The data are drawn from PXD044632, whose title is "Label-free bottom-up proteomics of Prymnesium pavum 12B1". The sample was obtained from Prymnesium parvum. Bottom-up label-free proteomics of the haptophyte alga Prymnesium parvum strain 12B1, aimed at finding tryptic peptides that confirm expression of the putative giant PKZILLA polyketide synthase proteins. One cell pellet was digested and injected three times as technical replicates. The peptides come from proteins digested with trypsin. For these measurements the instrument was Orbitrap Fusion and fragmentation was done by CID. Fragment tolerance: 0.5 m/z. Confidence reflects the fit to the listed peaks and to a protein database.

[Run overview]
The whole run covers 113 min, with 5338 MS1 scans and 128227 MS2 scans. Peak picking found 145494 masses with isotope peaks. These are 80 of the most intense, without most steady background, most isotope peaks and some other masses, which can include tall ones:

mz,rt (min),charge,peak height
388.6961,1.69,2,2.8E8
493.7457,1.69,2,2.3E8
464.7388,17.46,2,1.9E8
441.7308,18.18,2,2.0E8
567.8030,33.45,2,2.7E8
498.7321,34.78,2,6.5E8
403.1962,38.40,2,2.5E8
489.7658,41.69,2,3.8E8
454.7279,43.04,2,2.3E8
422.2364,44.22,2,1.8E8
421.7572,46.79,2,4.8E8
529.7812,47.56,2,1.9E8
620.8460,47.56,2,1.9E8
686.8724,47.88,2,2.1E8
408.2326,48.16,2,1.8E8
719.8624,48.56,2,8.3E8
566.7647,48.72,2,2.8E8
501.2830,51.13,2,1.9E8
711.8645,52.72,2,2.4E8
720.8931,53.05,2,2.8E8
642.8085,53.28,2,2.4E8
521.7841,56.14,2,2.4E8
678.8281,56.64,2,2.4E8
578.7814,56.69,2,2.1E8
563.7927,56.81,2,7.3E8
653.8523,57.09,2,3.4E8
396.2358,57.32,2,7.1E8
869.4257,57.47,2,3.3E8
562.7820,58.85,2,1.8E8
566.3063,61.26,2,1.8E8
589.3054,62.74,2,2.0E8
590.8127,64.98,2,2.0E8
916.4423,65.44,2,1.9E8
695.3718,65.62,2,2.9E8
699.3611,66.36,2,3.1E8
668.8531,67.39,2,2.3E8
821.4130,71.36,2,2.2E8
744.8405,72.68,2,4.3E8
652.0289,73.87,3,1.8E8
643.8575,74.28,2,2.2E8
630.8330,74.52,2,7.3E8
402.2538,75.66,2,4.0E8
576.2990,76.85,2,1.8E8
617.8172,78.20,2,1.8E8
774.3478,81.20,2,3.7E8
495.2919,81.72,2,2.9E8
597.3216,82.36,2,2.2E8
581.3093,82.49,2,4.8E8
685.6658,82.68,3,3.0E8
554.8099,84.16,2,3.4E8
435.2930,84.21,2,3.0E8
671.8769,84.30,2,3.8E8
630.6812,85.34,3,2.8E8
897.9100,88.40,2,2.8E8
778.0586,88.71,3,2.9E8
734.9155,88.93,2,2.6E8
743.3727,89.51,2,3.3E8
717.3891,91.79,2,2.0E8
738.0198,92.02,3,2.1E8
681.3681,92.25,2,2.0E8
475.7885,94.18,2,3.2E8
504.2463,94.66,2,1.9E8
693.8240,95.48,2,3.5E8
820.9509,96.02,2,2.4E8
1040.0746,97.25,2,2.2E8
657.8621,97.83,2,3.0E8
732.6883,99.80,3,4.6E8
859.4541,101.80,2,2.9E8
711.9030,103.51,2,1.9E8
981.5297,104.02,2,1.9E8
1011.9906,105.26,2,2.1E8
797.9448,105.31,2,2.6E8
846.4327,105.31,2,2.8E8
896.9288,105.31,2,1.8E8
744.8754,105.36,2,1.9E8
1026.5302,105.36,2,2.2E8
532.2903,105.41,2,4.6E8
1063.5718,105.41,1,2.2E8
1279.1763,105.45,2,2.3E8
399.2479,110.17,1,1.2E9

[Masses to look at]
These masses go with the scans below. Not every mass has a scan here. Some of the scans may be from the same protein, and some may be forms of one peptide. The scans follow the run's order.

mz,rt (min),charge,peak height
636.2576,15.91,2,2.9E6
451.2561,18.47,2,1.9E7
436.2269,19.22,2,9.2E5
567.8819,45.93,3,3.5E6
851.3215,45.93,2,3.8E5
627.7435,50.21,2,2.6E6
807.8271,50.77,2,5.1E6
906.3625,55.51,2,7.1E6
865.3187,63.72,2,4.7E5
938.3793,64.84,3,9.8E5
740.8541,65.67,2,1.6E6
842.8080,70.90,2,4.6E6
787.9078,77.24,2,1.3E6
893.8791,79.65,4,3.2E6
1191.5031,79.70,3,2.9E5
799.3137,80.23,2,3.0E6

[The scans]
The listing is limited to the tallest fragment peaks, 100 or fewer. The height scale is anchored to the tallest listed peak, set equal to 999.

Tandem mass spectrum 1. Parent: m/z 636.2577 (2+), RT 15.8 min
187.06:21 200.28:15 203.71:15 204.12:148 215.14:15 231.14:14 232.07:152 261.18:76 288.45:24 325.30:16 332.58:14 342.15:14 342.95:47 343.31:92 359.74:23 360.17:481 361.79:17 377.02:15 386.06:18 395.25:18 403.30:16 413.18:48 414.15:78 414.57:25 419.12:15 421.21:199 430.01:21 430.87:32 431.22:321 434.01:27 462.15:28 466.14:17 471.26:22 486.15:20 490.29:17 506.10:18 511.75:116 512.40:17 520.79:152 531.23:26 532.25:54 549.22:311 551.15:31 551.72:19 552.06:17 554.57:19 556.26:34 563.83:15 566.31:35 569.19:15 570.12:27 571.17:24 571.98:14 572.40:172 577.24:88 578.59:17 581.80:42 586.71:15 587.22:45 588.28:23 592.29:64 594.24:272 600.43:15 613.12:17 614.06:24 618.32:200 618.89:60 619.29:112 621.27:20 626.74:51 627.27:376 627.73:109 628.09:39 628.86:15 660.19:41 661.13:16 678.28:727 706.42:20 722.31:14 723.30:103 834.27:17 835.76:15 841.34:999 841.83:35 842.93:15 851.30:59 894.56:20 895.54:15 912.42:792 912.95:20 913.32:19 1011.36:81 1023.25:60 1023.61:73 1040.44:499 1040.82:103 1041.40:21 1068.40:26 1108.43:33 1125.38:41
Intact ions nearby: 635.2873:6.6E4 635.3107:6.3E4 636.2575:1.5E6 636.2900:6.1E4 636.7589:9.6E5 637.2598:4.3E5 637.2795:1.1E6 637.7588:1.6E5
Ions assigned: 261.18 -> y_3; 421.21 -> y_4; 549.22 -> y_5; 678.28 -> y_6; 841.34 -> y_7; 912.42 -> y_8; 1040.44 -> y_9; 520.79 -> y_9++; 556.26 -> y_10++; 232.07 -> b_2; 360.17 -> b_3; 431.22 -> b_4; 594.24 -> b_5; 723.30 -> b_6; 851.30 -> b_7; 1011.36 -> b_8; 1068.40 -> b_9; 1125.38 -> b_10; 187.06 -> y_2-NH3; 531.23 -> y_5-H2O; 532.25 -> y_5-NH3; 660.19 -> y_6-H2O; 511.75 -> y_9-H2O++; 413.18 -> b_4-H2O; 414.15 -> b_4-NH3; 577.24 -> b_5-NH3; 1108.43 -> b_10-NH3; 204.12 -> y_2 or a_2; 627.27 -> parent-H2O++; 661.13 -> y_6-H2O 13C
Proposed peptide: C(cam)AQAYEQC(cam)GGK - 0.99
Protein: CBM1 domain-containing protein (AB1Y20_011155, A0AB34IM24)

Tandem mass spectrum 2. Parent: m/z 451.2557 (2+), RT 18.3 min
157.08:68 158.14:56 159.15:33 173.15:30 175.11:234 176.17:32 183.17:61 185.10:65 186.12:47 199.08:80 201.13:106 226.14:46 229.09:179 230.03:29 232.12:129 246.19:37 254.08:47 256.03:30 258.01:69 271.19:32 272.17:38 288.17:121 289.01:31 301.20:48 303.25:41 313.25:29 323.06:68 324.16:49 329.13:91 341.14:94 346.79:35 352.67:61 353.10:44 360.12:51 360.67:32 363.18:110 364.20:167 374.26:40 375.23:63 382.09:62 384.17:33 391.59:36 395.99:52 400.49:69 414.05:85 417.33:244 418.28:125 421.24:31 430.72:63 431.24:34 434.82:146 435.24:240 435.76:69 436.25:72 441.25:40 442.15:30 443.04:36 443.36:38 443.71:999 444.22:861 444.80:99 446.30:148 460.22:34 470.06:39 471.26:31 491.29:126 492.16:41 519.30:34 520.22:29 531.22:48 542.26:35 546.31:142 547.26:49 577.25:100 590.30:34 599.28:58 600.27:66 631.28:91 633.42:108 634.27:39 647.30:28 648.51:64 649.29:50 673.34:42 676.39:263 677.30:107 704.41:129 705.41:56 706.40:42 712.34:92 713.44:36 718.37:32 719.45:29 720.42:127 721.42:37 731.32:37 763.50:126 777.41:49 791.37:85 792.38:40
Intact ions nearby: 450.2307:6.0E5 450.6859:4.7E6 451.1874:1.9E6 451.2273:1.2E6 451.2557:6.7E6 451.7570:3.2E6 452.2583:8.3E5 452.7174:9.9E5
Ions assigned: none made
Proposed peptide: unknown

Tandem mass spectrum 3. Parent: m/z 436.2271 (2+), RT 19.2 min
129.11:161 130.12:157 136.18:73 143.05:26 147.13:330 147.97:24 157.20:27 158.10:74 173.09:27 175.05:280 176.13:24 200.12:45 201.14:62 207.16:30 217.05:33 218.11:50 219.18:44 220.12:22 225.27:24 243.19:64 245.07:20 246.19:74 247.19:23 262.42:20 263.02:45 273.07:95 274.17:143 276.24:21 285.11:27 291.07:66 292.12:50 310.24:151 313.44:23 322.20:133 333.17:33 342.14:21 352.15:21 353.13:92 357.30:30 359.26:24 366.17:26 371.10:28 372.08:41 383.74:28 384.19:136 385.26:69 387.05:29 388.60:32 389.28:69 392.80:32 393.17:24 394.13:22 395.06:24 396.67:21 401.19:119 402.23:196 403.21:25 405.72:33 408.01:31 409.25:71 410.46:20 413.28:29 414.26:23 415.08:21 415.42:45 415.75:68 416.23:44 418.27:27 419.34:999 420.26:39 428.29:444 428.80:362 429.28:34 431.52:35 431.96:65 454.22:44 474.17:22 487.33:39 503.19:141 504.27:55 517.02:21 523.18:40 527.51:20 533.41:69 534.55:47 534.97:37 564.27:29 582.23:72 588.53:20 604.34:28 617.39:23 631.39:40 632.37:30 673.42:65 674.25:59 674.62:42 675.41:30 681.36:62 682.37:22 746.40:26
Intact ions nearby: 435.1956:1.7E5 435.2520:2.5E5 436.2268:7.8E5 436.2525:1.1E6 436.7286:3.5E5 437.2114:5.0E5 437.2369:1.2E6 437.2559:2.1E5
Ions assigned: none made
Proposed peptide: none found

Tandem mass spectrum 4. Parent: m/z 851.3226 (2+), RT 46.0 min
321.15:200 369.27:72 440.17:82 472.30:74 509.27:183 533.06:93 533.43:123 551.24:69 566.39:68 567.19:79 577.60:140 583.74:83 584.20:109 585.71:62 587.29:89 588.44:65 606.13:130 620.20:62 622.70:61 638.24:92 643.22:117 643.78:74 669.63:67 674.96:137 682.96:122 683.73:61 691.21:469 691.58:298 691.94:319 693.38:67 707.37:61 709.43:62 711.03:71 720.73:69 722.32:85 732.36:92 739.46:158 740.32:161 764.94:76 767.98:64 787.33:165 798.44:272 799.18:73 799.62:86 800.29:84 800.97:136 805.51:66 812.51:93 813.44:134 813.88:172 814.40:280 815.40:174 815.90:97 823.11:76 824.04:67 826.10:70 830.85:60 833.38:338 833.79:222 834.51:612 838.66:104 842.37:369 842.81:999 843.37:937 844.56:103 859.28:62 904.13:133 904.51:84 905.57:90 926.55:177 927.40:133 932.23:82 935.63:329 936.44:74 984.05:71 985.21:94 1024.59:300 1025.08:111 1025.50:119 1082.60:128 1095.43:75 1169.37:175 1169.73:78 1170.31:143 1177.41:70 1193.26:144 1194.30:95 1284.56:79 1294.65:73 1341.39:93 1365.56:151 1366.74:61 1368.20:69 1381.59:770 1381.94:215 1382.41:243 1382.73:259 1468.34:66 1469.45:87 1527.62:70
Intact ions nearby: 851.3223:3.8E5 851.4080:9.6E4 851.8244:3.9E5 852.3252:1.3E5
Ions assigned: 509.27 -> y_4; 638.24 -> y_5; 798.44 -> y_6; 935.63 -> y_7; 1082.60 -> y_8; 1169.37 -> y_9; 1284.56 -> y_10; 1381.59 -> y_11; 691.21 -> y_11++; 321.15 -> b_2; 620.20 -> b_5; 904.51 -> b_7; 1193.26 -> b_9; 1527.62 -> a_12; 842.81 -> parent-H2O++; 936.44 -> y_7 13C; 1194.30 -> b_9 13C
Proposed peptide: C(cam)C(cam)PDSFHC(cam)EFQSK - 0.99
Protein: CBM1 domain-containing protein (AB1Y20_011155, A0AB34IM24)

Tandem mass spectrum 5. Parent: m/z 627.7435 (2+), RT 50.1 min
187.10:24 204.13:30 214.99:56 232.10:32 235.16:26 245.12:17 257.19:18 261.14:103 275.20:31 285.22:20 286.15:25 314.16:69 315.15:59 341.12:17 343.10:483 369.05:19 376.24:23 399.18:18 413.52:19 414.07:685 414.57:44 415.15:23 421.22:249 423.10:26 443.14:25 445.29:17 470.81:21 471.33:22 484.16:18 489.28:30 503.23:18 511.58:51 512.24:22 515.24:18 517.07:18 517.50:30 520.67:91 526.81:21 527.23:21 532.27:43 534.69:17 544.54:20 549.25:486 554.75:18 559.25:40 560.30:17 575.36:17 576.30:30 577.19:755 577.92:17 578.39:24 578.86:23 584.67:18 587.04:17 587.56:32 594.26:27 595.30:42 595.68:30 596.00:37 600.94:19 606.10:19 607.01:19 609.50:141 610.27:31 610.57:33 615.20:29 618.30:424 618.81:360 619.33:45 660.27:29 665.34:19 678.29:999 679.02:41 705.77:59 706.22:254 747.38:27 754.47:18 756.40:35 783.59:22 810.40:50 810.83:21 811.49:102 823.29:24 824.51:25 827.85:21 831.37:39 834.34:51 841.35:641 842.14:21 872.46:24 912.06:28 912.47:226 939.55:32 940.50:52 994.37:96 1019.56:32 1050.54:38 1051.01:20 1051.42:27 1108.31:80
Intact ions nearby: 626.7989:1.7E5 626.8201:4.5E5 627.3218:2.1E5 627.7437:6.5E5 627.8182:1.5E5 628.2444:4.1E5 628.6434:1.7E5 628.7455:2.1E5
Relative to scan 1, the neutral mass is about 17.03 Da lighter. Shared peaks include scan 1's y_3, y_4, y_5, y_6, y_7, y_8 and y_9++. Shifted by that mass: scan 1's b_2 to 214.99, b_3 to 343.10, b_4 to 414.07, b_5 to 577.19, b_6 to 706.22.
Ions assigned: 204.13 -> y_2; 261.14 -> y_3; 421.22 -> y_4; 549.25 -> y_5; 678.29 -> y_6; 841.35 -> y_7; 912.47 -> y_8; 520.67 -> y_9++; 214.99 -> b_2; 343.10 -> b_3; 414.07 -> b_4; 577.19 -> b_5; 706.22 -> b_6; 834.34 -> b_7; 994.37 -> b_8; 1108.31 -> b_10; 532.27 -> y_5-NH3; 660.27 -> y_6-H2O; 823.29 -> y_7-H2O; 559.25 -> b_5-H2O; 618.30 -> parent-H2O++; 560.30 -> b_5-H2O 13C
Proposed peptide: C(pyrocam)AQAYEQC(cam)GGK - 0.70 / something unlisted - 0.30
Protein: CBM1 domain-containing protein (AB1Y20_011155, A0AB34IM24), if the peptide is right

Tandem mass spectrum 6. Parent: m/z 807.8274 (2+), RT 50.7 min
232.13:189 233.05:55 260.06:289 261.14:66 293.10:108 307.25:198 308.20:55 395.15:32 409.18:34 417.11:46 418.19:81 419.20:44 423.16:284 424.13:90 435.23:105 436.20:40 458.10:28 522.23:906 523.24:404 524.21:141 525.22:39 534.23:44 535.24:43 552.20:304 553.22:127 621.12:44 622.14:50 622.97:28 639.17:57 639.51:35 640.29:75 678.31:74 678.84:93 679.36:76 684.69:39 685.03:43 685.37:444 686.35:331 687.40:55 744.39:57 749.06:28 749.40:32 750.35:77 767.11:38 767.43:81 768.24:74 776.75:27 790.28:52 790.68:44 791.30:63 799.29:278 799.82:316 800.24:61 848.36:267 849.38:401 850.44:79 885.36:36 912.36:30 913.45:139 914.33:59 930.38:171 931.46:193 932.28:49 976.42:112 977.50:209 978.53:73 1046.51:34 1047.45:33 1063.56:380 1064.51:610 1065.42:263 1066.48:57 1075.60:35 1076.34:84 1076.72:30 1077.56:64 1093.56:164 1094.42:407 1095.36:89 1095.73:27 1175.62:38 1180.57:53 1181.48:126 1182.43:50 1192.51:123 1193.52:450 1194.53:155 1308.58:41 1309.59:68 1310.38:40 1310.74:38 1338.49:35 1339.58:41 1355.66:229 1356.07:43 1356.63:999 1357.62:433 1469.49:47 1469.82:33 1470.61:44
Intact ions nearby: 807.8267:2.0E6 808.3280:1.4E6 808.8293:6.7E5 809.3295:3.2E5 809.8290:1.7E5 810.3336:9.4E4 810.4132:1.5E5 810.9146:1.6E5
Ions assigned: 307.25 -> y_2; 435.23 -> y_3; 522.23 -> y_4; 685.37 -> y_5; 848.36 -> y_6; 976.42 -> y_7; 1063.56 -> y_8; 1192.51 -> y_9; 1355.66 -> y_10; 678.31 -> y_10++; 260.06 -> b_2; 423.16 -> b_3; 552.20 -> b_4; 639.17 -> b_5; 767.43 -> b_6; 930.38 -> b_7; 1093.56 -> b_8; 1180.57 -> b_9; 1308.58 -> b_10; 417.11 -> y_3-H2O; 418.19 -> y_3-NH3; 1046.51 -> y_8-NH3; 1338.49 -> y_10-NH3; 534.23 -> b_4-H2O; 621.12 -> b_5-H2O; 749.40 -> b_6-H2O; 750.35 -> b_6-NH3; 912.36 -> b_7-H2O; 913.45 -> b_7-NH3; 1076.34 -> b_8-NH3; 232.13 -> a_2; 395.15 -> a_3; 799.82 -> parent-NH3++; 424.13 -> b_3 13C; 436.20 -> y_3 13C; 523.24 -> y_4 13C; 553.22 -> b_4 13C; 914.33 -> b_7-NH3 13C
Proposed peptide: C(cam)VYESQYYSQC(cam)K - 0.99
Protein: CBM1 domain-containing protein (AB1Y20_011155, A0AB34IM24)

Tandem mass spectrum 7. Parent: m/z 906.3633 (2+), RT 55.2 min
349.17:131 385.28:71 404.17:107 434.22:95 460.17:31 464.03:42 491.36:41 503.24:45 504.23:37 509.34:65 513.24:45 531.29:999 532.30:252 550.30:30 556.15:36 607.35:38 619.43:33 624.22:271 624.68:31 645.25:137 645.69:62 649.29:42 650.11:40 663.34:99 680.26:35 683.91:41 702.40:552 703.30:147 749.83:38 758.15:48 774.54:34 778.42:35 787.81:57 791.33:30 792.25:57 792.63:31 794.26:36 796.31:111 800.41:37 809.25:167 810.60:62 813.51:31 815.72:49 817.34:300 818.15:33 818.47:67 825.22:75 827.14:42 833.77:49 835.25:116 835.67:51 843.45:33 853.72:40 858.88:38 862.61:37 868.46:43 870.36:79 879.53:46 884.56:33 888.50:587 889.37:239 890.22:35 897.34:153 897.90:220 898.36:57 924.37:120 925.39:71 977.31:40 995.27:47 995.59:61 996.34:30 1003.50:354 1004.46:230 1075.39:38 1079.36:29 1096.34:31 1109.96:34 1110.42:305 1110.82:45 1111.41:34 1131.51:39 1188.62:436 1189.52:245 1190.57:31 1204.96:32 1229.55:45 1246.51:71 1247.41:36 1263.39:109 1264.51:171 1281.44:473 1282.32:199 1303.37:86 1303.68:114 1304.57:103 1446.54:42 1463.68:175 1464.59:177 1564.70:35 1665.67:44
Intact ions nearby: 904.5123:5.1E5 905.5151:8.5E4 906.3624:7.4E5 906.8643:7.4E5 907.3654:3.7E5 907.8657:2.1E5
Ions assigned: 434.22 -> y_3; 531.29 -> y_4; 645.25 -> y_5; 702.40 -> y_6; 817.34 -> y_7; 888.50 -> y_8; 1003.50 -> y_9; 1131.51 -> y_10; 1188.62 -> y_11; 1303.68 -> y_12; 1463.68 -> y_13; 796.31 -> y_14++; 349.17 -> b_3; 509.34 -> b_4; 624.22 -> b_5; 809.25 -> b_7; 924.37 -> b_8; 1110.42 -> b_10; 1281.44 -> b_12; 1564.70 -> b_14; 1665.67 -> b_15; 513.24 -> y_4-H2O; 800.41 -> y_7-NH3; 870.36 -> y_8-H2O; 1446.54 -> y_13-NH3; 607.35 -> b_5-NH3; 663.34 -> b_6-H2O; 791.33 -> b_7-H2O; 792.25 -> b_7-NH3; 977.31 -> b_9-H2O; 1263.39 -> b_12-H2O; 1264.51 -> b_12-NH3; 897.34 -> parent-H2O++; 532.30 -> y_4 13C; 703.30 -> y_6 13C; 818.15 -> y_7 13C; 889.37 -> y_8 13C; 925.39 -> b_8 13C; 1004.46 -> y_9 13C; 1189.52 -> y_11 13C; 1282.32 -> b_12 13C; 1304.57 -> y_12 13C; 1464.59 -> y_13 13C
Proposed peptide: YGQC(cam)DGQDADGNPWTK - 0.99
Protein: CBM1 domain-containing protein (AB1Y20_011155, A0AB34IM24)

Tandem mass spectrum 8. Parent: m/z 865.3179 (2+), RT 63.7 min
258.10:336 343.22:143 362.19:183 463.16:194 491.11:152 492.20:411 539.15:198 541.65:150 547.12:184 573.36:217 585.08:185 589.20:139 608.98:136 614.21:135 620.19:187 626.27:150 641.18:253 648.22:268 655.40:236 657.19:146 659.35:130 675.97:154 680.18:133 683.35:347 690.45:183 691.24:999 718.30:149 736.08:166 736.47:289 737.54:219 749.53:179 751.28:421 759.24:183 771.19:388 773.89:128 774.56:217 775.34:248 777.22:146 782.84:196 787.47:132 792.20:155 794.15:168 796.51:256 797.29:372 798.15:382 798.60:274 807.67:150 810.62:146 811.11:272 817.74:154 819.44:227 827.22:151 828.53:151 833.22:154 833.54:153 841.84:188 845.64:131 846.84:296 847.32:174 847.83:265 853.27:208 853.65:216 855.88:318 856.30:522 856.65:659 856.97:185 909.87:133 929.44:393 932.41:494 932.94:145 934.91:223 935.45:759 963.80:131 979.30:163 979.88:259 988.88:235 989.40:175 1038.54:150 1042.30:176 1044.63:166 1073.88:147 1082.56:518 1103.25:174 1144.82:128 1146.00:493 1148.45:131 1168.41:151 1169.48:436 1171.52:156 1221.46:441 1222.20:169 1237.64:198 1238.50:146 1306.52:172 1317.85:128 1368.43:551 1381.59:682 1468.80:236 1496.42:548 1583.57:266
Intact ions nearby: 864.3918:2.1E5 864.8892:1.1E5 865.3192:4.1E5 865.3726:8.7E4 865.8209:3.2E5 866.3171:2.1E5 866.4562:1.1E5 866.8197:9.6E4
Relative to scan 4, the neutral mass is about 27.99 Da heavier. Recurring here: scan 4's y_6, y_7, y_8, y_9, y_11 and y_11++. Moved by the same mass: that scan's b_5 to 648.22, b_7 to 932.41, b_9 to 1221.46.
Ions assigned: 362.19 -> y_3; 798.15 -> y_6; 935.45 -> y_7; 1082.56 -> y_8; 1169.48 -> y_9; 1381.59 -> y_11; 691.24 -> y_11++; 771.19 -> y_12++; 648.22 -> b_5; 932.41 -> b_7; 1221.46 -> b_9; 1368.43 -> b_10; 1496.42 -> b_11; 1583.57 -> b_12; 777.22 -> b_6-H2O; 856.65 -> parent-H2O++
Proposed peptide: (fo)-C(cam)C(cam)PDSFHC(cam)EFQSK - 0.90
Protein: CBM1 domain-containing protein (AB1Y20_011155, A0AB34IM24)

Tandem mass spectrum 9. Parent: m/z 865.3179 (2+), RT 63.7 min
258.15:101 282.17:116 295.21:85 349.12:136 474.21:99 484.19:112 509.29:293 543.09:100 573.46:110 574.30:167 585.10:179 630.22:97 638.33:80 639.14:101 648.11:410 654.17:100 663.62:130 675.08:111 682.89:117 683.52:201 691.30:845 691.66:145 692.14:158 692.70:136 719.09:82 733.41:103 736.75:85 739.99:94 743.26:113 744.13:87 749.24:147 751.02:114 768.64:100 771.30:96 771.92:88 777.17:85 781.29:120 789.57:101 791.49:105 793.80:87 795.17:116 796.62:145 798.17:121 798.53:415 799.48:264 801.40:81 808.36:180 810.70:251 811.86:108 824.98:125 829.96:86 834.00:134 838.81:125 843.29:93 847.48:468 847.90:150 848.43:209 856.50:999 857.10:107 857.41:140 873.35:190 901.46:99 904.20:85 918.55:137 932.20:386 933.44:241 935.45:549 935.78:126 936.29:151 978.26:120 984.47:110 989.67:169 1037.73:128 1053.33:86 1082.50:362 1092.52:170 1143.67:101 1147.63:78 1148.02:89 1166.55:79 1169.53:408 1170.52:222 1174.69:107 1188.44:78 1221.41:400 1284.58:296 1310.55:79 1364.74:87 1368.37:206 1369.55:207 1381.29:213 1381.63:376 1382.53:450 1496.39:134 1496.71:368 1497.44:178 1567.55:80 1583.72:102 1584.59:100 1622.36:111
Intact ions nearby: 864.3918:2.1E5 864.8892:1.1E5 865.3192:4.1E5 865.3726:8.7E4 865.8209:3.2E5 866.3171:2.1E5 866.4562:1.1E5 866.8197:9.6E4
The same precursor as scan 8 and at about the same time. Recurring here: scan 8's b_11, y_6, y_7, y_8, y_9, y_11, y_11++ and y_12++.
Ions assigned: 509.29 -> y_4; 638.33 -> y_5; 798.53 -> y_6; 935.45 -> y_7; 1082.50 -> y_8; 1169.53 -> y_9; 1284.58 -> y_10; 1381.63 -> y_11; 691.30 -> y_11++; 771.30 -> y_12++; 349.12 -> b_2; 648.11 -> b_5; 795.17 -> b_6; 932.20 -> b_7; 1221.41 -> b_9; 1496.71 -> b_11; 543.09 -> b_4-H2O; 630.22 -> b_5-H2O; 777.17 -> b_6-H2O; 856.50 -> parent-H2O++; 799.48 -> y_6 13C; 1170.52 -> y_9 13C
Proposed peptide: (fo)-C(cam)C(cam)PDSFHC(cam)EFQSK - 0.90
Protein: CBM1 domain-containing protein (AB1Y20_011155, A0AB34IM24)

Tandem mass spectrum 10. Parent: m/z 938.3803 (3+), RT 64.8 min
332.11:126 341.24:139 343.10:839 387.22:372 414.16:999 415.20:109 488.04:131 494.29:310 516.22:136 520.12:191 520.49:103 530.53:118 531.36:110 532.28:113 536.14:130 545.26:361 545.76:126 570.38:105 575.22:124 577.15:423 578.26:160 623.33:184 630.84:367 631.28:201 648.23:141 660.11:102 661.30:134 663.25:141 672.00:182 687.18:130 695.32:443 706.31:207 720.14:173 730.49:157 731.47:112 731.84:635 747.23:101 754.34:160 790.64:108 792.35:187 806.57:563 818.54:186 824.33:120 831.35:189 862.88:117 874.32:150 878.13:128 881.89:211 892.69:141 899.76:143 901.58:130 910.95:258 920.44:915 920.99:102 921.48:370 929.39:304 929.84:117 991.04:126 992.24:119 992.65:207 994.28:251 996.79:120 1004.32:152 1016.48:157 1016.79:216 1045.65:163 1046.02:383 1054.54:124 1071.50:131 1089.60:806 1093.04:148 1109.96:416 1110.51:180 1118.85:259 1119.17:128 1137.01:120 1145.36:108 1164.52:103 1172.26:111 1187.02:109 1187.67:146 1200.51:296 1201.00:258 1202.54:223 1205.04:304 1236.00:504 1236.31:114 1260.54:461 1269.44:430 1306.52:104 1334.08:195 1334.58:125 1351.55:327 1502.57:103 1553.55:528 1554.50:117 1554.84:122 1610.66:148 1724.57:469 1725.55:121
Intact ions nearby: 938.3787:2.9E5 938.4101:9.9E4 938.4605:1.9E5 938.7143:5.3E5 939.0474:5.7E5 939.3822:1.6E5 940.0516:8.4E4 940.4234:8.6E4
Ions assigned: 520.12 -> y_4; 648.23 -> y_5; 806.57 -> y_7; 992.65 -> y_8; 1089.60 -> y_9; 545.26 -> y_9++; 1260.54 -> y_11; 630.84 -> y_11++; 731.84 -> y_13++; 881.89 -> y_16++; 1054.54 -> y_19++; 1118.85 -> y_20++; 1200.51 -> y_21++; 1236.00 -> y_22++; 343.10 -> b_3; 414.16 -> b_4; 577.15 -> b_5; 706.31 -> b_6; 994.28 -> b_8; 1351.55 -> b_12; 720.14 -> b_13++; 1553.55 -> b_14; 1610.66 -> b_15; 1724.57 -> b_16; 862.88 -> b_16++; 1004.32 -> b_18++; 1205.04 -> b_22++; 1269.44 -> b_23++; 1334.08 -> b_24++; 1071.50 -> y_9-H2O; 415.20 -> b_4 13C; 578.26 -> b_5 13C; 1554.50 -> b_14 13C; 1725.55 -> b_16 13C
Proposed peptide: C(cam)AQ(-nh3)AYEQC(cam)GGKDSDGNPWGTKDEEK - 0.75 / something unlisted - 0.25
Protein: CBM1 domain-containing protein (AB1Y20_011155, A0AB34IM24), if the peptide is right

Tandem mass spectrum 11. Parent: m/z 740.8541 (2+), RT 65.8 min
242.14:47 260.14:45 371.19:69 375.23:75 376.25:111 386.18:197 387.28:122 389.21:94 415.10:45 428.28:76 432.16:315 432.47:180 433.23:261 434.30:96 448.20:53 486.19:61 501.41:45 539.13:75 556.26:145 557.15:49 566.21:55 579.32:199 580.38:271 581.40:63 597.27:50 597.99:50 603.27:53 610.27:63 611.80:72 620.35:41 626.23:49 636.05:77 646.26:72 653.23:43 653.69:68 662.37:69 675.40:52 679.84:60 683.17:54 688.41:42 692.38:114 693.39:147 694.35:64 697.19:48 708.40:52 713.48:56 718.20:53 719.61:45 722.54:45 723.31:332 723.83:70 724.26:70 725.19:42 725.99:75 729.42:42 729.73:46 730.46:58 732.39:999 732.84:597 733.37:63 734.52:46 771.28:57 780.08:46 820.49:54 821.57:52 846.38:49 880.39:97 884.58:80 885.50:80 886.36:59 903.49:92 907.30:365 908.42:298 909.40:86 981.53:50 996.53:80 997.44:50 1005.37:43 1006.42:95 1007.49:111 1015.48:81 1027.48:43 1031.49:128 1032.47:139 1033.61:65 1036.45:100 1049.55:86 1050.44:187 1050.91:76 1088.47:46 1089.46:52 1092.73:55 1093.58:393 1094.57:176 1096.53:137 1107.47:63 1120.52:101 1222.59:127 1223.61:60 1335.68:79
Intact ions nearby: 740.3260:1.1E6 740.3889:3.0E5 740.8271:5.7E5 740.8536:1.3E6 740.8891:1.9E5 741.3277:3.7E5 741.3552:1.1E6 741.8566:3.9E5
Ions assigned: 375.23 -> y_3; 432.16 -> y_4; 579.32 -> y_5; 692.38 -> y_6; 820.49 -> y_7; 907.30 -> y_8; 389.21 -> b_4; 1049.55 -> b_10; 675.40 -> y_6-NH3; 242.14 -> b_3-H2O; 371.19 -> b_4-H2O; 428.28 -> b_5-H2O; 556.26 -> b_6-H2O; 771.28 -> b_8-H2O; 885.50 -> b_9-NH3; 1031.49 -> b_10-H2O; 1032.47 -> b_10-NH3; 1088.47 -> b_11-H2O; 1089.46 -> b_11-NH3; 732.84 -> parent-NH3++; 886.36 -> b_9-NH3 13C; 1033.61 -> b_10-NH3 13C
Proposed peptide: TGTEGQSQLFGPMK - 0.99
Protein: NAD(+) ADP-ribosyltransferase (AB1Y20_005782, A0AB34J1Z4)

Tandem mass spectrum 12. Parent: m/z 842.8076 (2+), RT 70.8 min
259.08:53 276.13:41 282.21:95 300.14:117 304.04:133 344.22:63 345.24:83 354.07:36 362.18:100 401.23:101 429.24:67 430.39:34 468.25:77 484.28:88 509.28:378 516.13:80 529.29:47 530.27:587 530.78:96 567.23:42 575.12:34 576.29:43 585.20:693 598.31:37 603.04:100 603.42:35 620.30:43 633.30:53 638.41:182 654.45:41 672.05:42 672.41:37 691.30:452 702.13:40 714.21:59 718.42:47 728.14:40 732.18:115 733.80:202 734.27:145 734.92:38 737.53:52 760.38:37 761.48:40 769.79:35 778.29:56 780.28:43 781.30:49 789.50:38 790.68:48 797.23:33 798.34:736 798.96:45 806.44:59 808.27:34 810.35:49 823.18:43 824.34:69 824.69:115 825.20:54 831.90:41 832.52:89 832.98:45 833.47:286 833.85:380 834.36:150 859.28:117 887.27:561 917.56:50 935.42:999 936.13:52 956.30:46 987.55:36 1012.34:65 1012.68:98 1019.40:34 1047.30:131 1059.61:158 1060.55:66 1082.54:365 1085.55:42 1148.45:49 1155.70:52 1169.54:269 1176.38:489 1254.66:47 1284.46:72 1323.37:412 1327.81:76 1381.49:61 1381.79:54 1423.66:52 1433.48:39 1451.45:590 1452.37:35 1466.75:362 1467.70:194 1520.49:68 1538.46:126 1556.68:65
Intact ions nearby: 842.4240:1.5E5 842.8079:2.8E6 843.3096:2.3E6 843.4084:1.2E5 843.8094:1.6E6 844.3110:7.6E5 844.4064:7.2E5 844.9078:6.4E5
Compared with scan 4, this peptide measures about 17.03 Da lighter. Recurring here: scan 4's y_5, y_6, y_7, y_8, y_9, y_10, y_11 and y_11++. Shifted by that mass: scan 4's b_2 to 304.04, b_5 to 603.04, b_7 to 887.27, b_9 to 1176.38.
Ions assigned: 362.18 -> y_3; 509.28 -> y_4; 638.41 -> y_5; 798.34 -> y_6; 935.42 -> y_7; 468.25 -> y_7++; 1082.54 -> y_8; 1169.54 -> y_9; 1284.46 -> y_10; 1381.49 -> y_11; 691.30 -> y_11++; 304.04 -> b_2; 401.23 -> b_3; 516.13 -> b_4; 603.04 -> b_5; 887.27 -> b_7; 1047.30 -> b_8; 1176.38 -> b_9; 1323.37 -> b_10; 1451.45 -> b_11; 1538.46 -> b_12; 344.22 -> y_3-H2O; 345.24 -> y_3-NH3; 620.30 -> y_5-H2O; 780.28 -> y_6-H2O; 781.30 -> y_6-NH3; 732.18 -> b_6-H2O; 1433.48 -> b_11-H2O; 1520.49 -> b_12-H2O; 276.13 -> a_2; 575.12 -> a_5; 859.28 -> a_7; 585.20 -> y_9++ or b_5-H2O; 833.85 -> parent-H2O++; 1452.37 -> b_11 13C
Proposed peptide: C(pyrocam)C(cam)PDSFHC(cam)EFQSK - 0.90
Protein: CBM1 domain-containing protein (AB1Y20_011155, A0AB34IM24)

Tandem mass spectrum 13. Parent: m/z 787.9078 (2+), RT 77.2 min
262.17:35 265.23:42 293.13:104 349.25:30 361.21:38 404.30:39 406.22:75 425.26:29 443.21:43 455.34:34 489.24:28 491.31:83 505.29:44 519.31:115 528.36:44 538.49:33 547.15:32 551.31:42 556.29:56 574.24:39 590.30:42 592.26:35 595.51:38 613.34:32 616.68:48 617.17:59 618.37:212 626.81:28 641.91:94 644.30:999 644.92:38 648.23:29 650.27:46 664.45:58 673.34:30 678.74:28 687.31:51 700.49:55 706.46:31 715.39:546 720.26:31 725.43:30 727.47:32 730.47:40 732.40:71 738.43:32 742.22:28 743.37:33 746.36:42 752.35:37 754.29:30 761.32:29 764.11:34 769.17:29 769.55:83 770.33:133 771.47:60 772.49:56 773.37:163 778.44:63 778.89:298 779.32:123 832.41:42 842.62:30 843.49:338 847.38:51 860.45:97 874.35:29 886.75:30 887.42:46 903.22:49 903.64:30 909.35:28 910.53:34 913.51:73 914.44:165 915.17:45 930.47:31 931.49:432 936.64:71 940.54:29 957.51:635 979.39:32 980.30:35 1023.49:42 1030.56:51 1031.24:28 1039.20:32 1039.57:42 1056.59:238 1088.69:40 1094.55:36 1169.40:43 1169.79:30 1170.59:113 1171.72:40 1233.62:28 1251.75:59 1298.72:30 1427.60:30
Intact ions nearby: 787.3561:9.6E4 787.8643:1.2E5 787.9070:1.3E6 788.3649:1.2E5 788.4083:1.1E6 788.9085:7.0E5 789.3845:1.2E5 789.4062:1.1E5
Ions assigned: 262.17 -> y_2; 361.21 -> y_3; 644.30 -> y_6; 715.39 -> y_7; 843.49 -> y_9; 957.51 -> y_10; 1056.59 -> y_11; 641.91 -> y_13++; 293.13 -> b_2; 406.22 -> b_3; 519.31 -> b_4; 618.37 -> b_5; 732.40 -> b_6; 860.45 -> b_8; 931.49 -> b_9; 1039.57 -> y_11-NH3; 913.51 -> b_9-H2O; 914.44 -> b_9-NH3; 265.23 -> a_2; 491.31 -> a_4; 590.30 -> a_5; 778.89 -> parent-H2O++
Proposed peptide: YELLVNGAAPGEVSR - 0.99
Protein: NAD(+) ADP-ribosyltransferase (AB1Y20_005782, A0AB34J1Z4)

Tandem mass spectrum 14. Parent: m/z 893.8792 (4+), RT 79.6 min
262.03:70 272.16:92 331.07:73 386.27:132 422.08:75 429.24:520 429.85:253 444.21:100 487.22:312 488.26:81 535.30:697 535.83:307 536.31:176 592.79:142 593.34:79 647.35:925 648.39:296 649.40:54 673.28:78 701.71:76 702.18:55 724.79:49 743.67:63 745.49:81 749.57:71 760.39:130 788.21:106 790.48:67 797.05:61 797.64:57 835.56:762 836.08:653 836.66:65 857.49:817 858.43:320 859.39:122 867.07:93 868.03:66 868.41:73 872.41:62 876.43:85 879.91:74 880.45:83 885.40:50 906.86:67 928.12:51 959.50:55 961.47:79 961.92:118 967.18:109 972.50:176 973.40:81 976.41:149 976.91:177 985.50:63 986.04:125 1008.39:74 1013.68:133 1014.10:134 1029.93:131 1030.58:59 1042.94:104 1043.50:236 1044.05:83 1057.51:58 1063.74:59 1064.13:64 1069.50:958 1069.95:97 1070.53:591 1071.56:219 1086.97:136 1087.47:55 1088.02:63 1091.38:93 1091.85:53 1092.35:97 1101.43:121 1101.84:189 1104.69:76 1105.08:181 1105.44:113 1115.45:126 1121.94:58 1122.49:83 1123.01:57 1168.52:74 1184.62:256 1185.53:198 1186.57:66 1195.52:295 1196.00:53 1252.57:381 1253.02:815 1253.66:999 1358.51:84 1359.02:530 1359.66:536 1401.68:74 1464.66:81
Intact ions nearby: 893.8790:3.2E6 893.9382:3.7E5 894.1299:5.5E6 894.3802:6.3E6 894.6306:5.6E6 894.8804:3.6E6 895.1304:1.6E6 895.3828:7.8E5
Ions assigned: 272.16 -> y_2; 386.27 -> y_3; 487.22 -> y_4; 647.35 -> y_5; 760.39 -> y_6; 857.49 -> y_7; 429.24 -> y_7++; 972.50 -> y_8; 1069.50 -> y_9; 1184.62 -> y_10; 592.79 -> y_10++; 1401.68 -> y_12; 1063.74 -> y_18++; 1013.68 -> y_26+++; 262.03 -> b_2; 422.08 -> b_3; 879.91 -> b_15++; 1042.94 -> b_17++; 1115.45 -> b_19++; 1252.57 -> b_21++; 835.56 -> b_21+++; 1359.02 -> b_23++; 976.41 -> b_25+++; 1101.43 -> b_28+++; 535.30 -> b_4 or y_9++; 488.26 -> y_4 13C; 648.39 -> y_5 13C; 858.43 -> y_7 13C; 973.40 -> y_8 13C; 1185.53 -> y_10 13C
Proposed peptide: TC(cam)C(cam)IPGYHC(cam)AVKDPVYYSGC(cam)DPDPIC(cam)TNPR - 0.99
Protein: CBM1 domain-containing protein (AB1Y20_011155, A0AB34IM24)

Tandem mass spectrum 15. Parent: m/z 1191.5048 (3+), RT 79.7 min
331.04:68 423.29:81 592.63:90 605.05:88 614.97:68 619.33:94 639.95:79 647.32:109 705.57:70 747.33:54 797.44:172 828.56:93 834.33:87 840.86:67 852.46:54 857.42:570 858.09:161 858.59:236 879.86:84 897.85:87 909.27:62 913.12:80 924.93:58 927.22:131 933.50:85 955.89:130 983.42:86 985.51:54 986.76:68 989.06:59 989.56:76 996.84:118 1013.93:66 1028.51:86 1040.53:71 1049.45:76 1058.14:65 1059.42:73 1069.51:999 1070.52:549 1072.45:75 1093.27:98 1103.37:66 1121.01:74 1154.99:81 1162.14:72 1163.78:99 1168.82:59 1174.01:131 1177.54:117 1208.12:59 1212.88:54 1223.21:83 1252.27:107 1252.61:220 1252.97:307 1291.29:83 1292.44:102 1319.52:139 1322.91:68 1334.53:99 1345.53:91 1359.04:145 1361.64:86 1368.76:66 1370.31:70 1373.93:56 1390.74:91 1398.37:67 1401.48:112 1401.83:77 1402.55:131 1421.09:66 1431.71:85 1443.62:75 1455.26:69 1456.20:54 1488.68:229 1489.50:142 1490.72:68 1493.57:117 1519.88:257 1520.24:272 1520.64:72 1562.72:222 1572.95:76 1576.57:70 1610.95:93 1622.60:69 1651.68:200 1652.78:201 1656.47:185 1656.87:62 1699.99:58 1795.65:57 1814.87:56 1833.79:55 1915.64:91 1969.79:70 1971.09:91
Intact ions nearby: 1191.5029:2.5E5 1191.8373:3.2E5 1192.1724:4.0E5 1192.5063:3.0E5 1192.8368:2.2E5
Same neutral mass as scan 14, at another charge and at about the same time. Recurring here: scan 14's b_15++, b_21++, b_23++, y_5, y_7, y_9 and y_12.
Ions assigned: 647.32 -> y_5; 857.42 -> y_7; 1069.51 -> y_9; 1401.48 -> y_12; 1488.68 -> y_13; 1651.68 -> y_14; 1814.87 -> y_15; 1519.88 -> y_26++; 1656.47 -> y_28++; 852.46 -> b_7; 1319.52 -> b_11; 1562.72 -> b_13; 879.86 -> b_15++; 1252.97 -> b_21++; 1359.04 -> b_23++; 1699.99 -> b_29++; 834.33 -> b_7-H2O; 1070.52 -> y_9 13C; 1489.50 -> y_13 13C; 1652.78 -> y_14 13C
Proposed peptide: TC(cam)C(cam)IPGYHC(cam)AVKDPVYYSGC(cam)DPDPIC(cam)TNPR - 0.99
Protein: CBM1 domain-containing protein (AB1Y20_011155, A0AB34IM24)

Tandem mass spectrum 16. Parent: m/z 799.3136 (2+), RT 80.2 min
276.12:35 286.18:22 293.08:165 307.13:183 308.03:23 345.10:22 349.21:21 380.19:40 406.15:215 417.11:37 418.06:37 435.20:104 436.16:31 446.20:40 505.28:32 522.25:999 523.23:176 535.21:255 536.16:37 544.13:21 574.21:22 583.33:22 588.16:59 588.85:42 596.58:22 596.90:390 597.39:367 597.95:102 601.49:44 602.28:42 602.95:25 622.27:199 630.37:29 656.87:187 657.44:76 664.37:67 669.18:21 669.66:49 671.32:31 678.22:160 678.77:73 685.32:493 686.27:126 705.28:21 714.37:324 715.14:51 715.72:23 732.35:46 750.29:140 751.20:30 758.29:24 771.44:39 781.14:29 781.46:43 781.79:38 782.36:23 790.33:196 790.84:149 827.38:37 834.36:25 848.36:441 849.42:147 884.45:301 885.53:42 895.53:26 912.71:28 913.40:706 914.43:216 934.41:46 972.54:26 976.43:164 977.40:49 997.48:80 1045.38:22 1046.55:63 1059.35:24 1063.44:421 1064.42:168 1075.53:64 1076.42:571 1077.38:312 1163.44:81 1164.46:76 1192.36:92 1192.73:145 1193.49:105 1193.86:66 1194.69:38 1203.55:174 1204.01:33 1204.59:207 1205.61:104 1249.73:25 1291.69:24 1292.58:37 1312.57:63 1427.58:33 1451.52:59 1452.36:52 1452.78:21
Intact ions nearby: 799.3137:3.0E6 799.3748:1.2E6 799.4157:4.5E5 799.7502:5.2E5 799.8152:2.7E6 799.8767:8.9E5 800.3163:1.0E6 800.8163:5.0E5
Relative to scan 6, the neutral mass is about 17.03 Da lighter. Recurring here: scan 6's y_3, y_4, y_5, y_6, y_7, y_8, y_9 and y_10++. Moved by the same mass: scan 6's b_3 to 406.15, b_4 to 535.21, b_5 to 622.27, b_6 to 750.29, b_7 to 913.40.
Ions assigned: 307.13 -> y_2; 435.20 -> y_3; 522.25 -> y_4; 685.32 -> y_5; 848.36 -> y_6; 976.43 -> y_7; 1063.44 -> y_8; 1192.36 -> y_9; 596.90 -> y_9++; 678.22 -> y_10++; 406.15 -> b_3; 535.21 -> b_4; 622.27 -> b_5; 750.29 -> b_6; 913.40 -> b_7; 1076.42 -> b_8; 1163.44 -> b_9; 1451.52 -> b_11; 417.11 -> y_3-H2O; 505.28 -> y_4-NH3; 1045.38 -> y_8-H2O; 732.35 -> b_6-H2O; 1059.35 -> b_8-NH3; 790.33 -> parent-H2O++; 436.16 -> y_3 13C; 523.23 -> y_4 13C; 536.16 -> b_4 13C; 686.27 -> y_5 13C; 751.20 -> b_6 13C; 849.42 -> y_6 13C; 914.43 -> b_7 13C; 977.40 -> y_7 13C; 1064.42 -> y_8 13C; 1077.38 -> b_8 13C; 1452.36 -> b_11 13C
Proposed peptide: C(pyrocam)VYESQYYSQC(cam)K - 0.75 / something unlisted - 0.25
Protein: CBM1 domain-containing protein (AB1Y20_011155, A0AB34IM24), if the peptide is right

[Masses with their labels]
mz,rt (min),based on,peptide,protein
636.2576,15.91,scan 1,C(cam)AQAYEQC(cam)GGK,CBM1 domain-containing protein (A0AB34IM24)
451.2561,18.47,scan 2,no label,-
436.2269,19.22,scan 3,no label,-
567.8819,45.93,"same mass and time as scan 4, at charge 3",C(cam)C(cam)PDSFHC(cam)EFQSK,CBM1 domain-containing protein (A0AB34IM24)
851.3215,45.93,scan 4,C(cam)C(cam)PDSFHC(cam)EFQSK,CBM1 domain-containing protein (A0AB34IM24)
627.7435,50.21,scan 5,C(pyrocam)AQAYEQC(cam)GGK (uncertain),"CBM1 domain-containing protein (A0AB34IM24), if the peptide is right"
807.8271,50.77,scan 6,C(cam)VYESQYYSQC(cam)K,CBM1 domain-containing protein (A0AB34IM24)
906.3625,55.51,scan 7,YGQC(cam)DGQDADGNPWTK,CBM1 domain-containing protein (A0AB34IM24)
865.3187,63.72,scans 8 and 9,(fo)-C(cam)C(cam)PDSFHC(cam)EFQSK,CBM1 domain-containing protein (A0AB34IM24)
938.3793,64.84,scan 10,C(cam)AQ(-nh3)AYEQC(cam)GGKDSDGNPWGTKDEEK (uncertain),"CBM1 domain-containing protein (A0AB34IM24), if the peptide is right"
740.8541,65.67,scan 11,TGTEGQSQLFGPMK,NAD(+) ADP-ribosyltransferase (A0AB34J1Z4)
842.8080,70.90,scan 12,C(pyrocam)C(cam)PDSFHC(cam)EFQSK,CBM1 domain-containing protein (A0AB34IM24)
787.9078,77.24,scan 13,YELLVNGAAPGEVSR,NAD(+) ADP-ribosyltransferase (A0AB34J1Z4)
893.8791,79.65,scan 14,TC(cam)C(cam)IPGYHC(cam)AVKDPVYYSGC(cam)DPDPIC(cam)TNPR,CBM1 domain-containing protein (A0AB34IM24)
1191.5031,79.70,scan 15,TC(cam)C(cam)IPGYHC(cam)AVKDPVYYSGC(cam)DPDPIC(cam)TNPR,CBM1 domain-containing protein (A0AB34IM24)
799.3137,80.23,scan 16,C(pyrocam)VYESQYYSQC(cam)K (uncertain),"CBM1 domain-containing protein (A0AB34IM24), if the peptide is right"

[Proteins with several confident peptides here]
- Scans 1, 4, 6, 7, 8, 9, 12, 14 and 15: 5 peptides of CBM1 domain-containing protein (AB1Y20_011155, A0AB34IM24). These scans cover residues 80-92, 107-117, 132-177 and 191-202 of its 231 residues. Scans 5, 10 and 16 may belong here too.
- Scans 11 and 13: 2 peptides of NAD(+) ADP-ribosyltransferase (AB1Y20_005782, A0AB34J1Z4). These scans cover residues 175-188 and 218-232 of its 316 residues.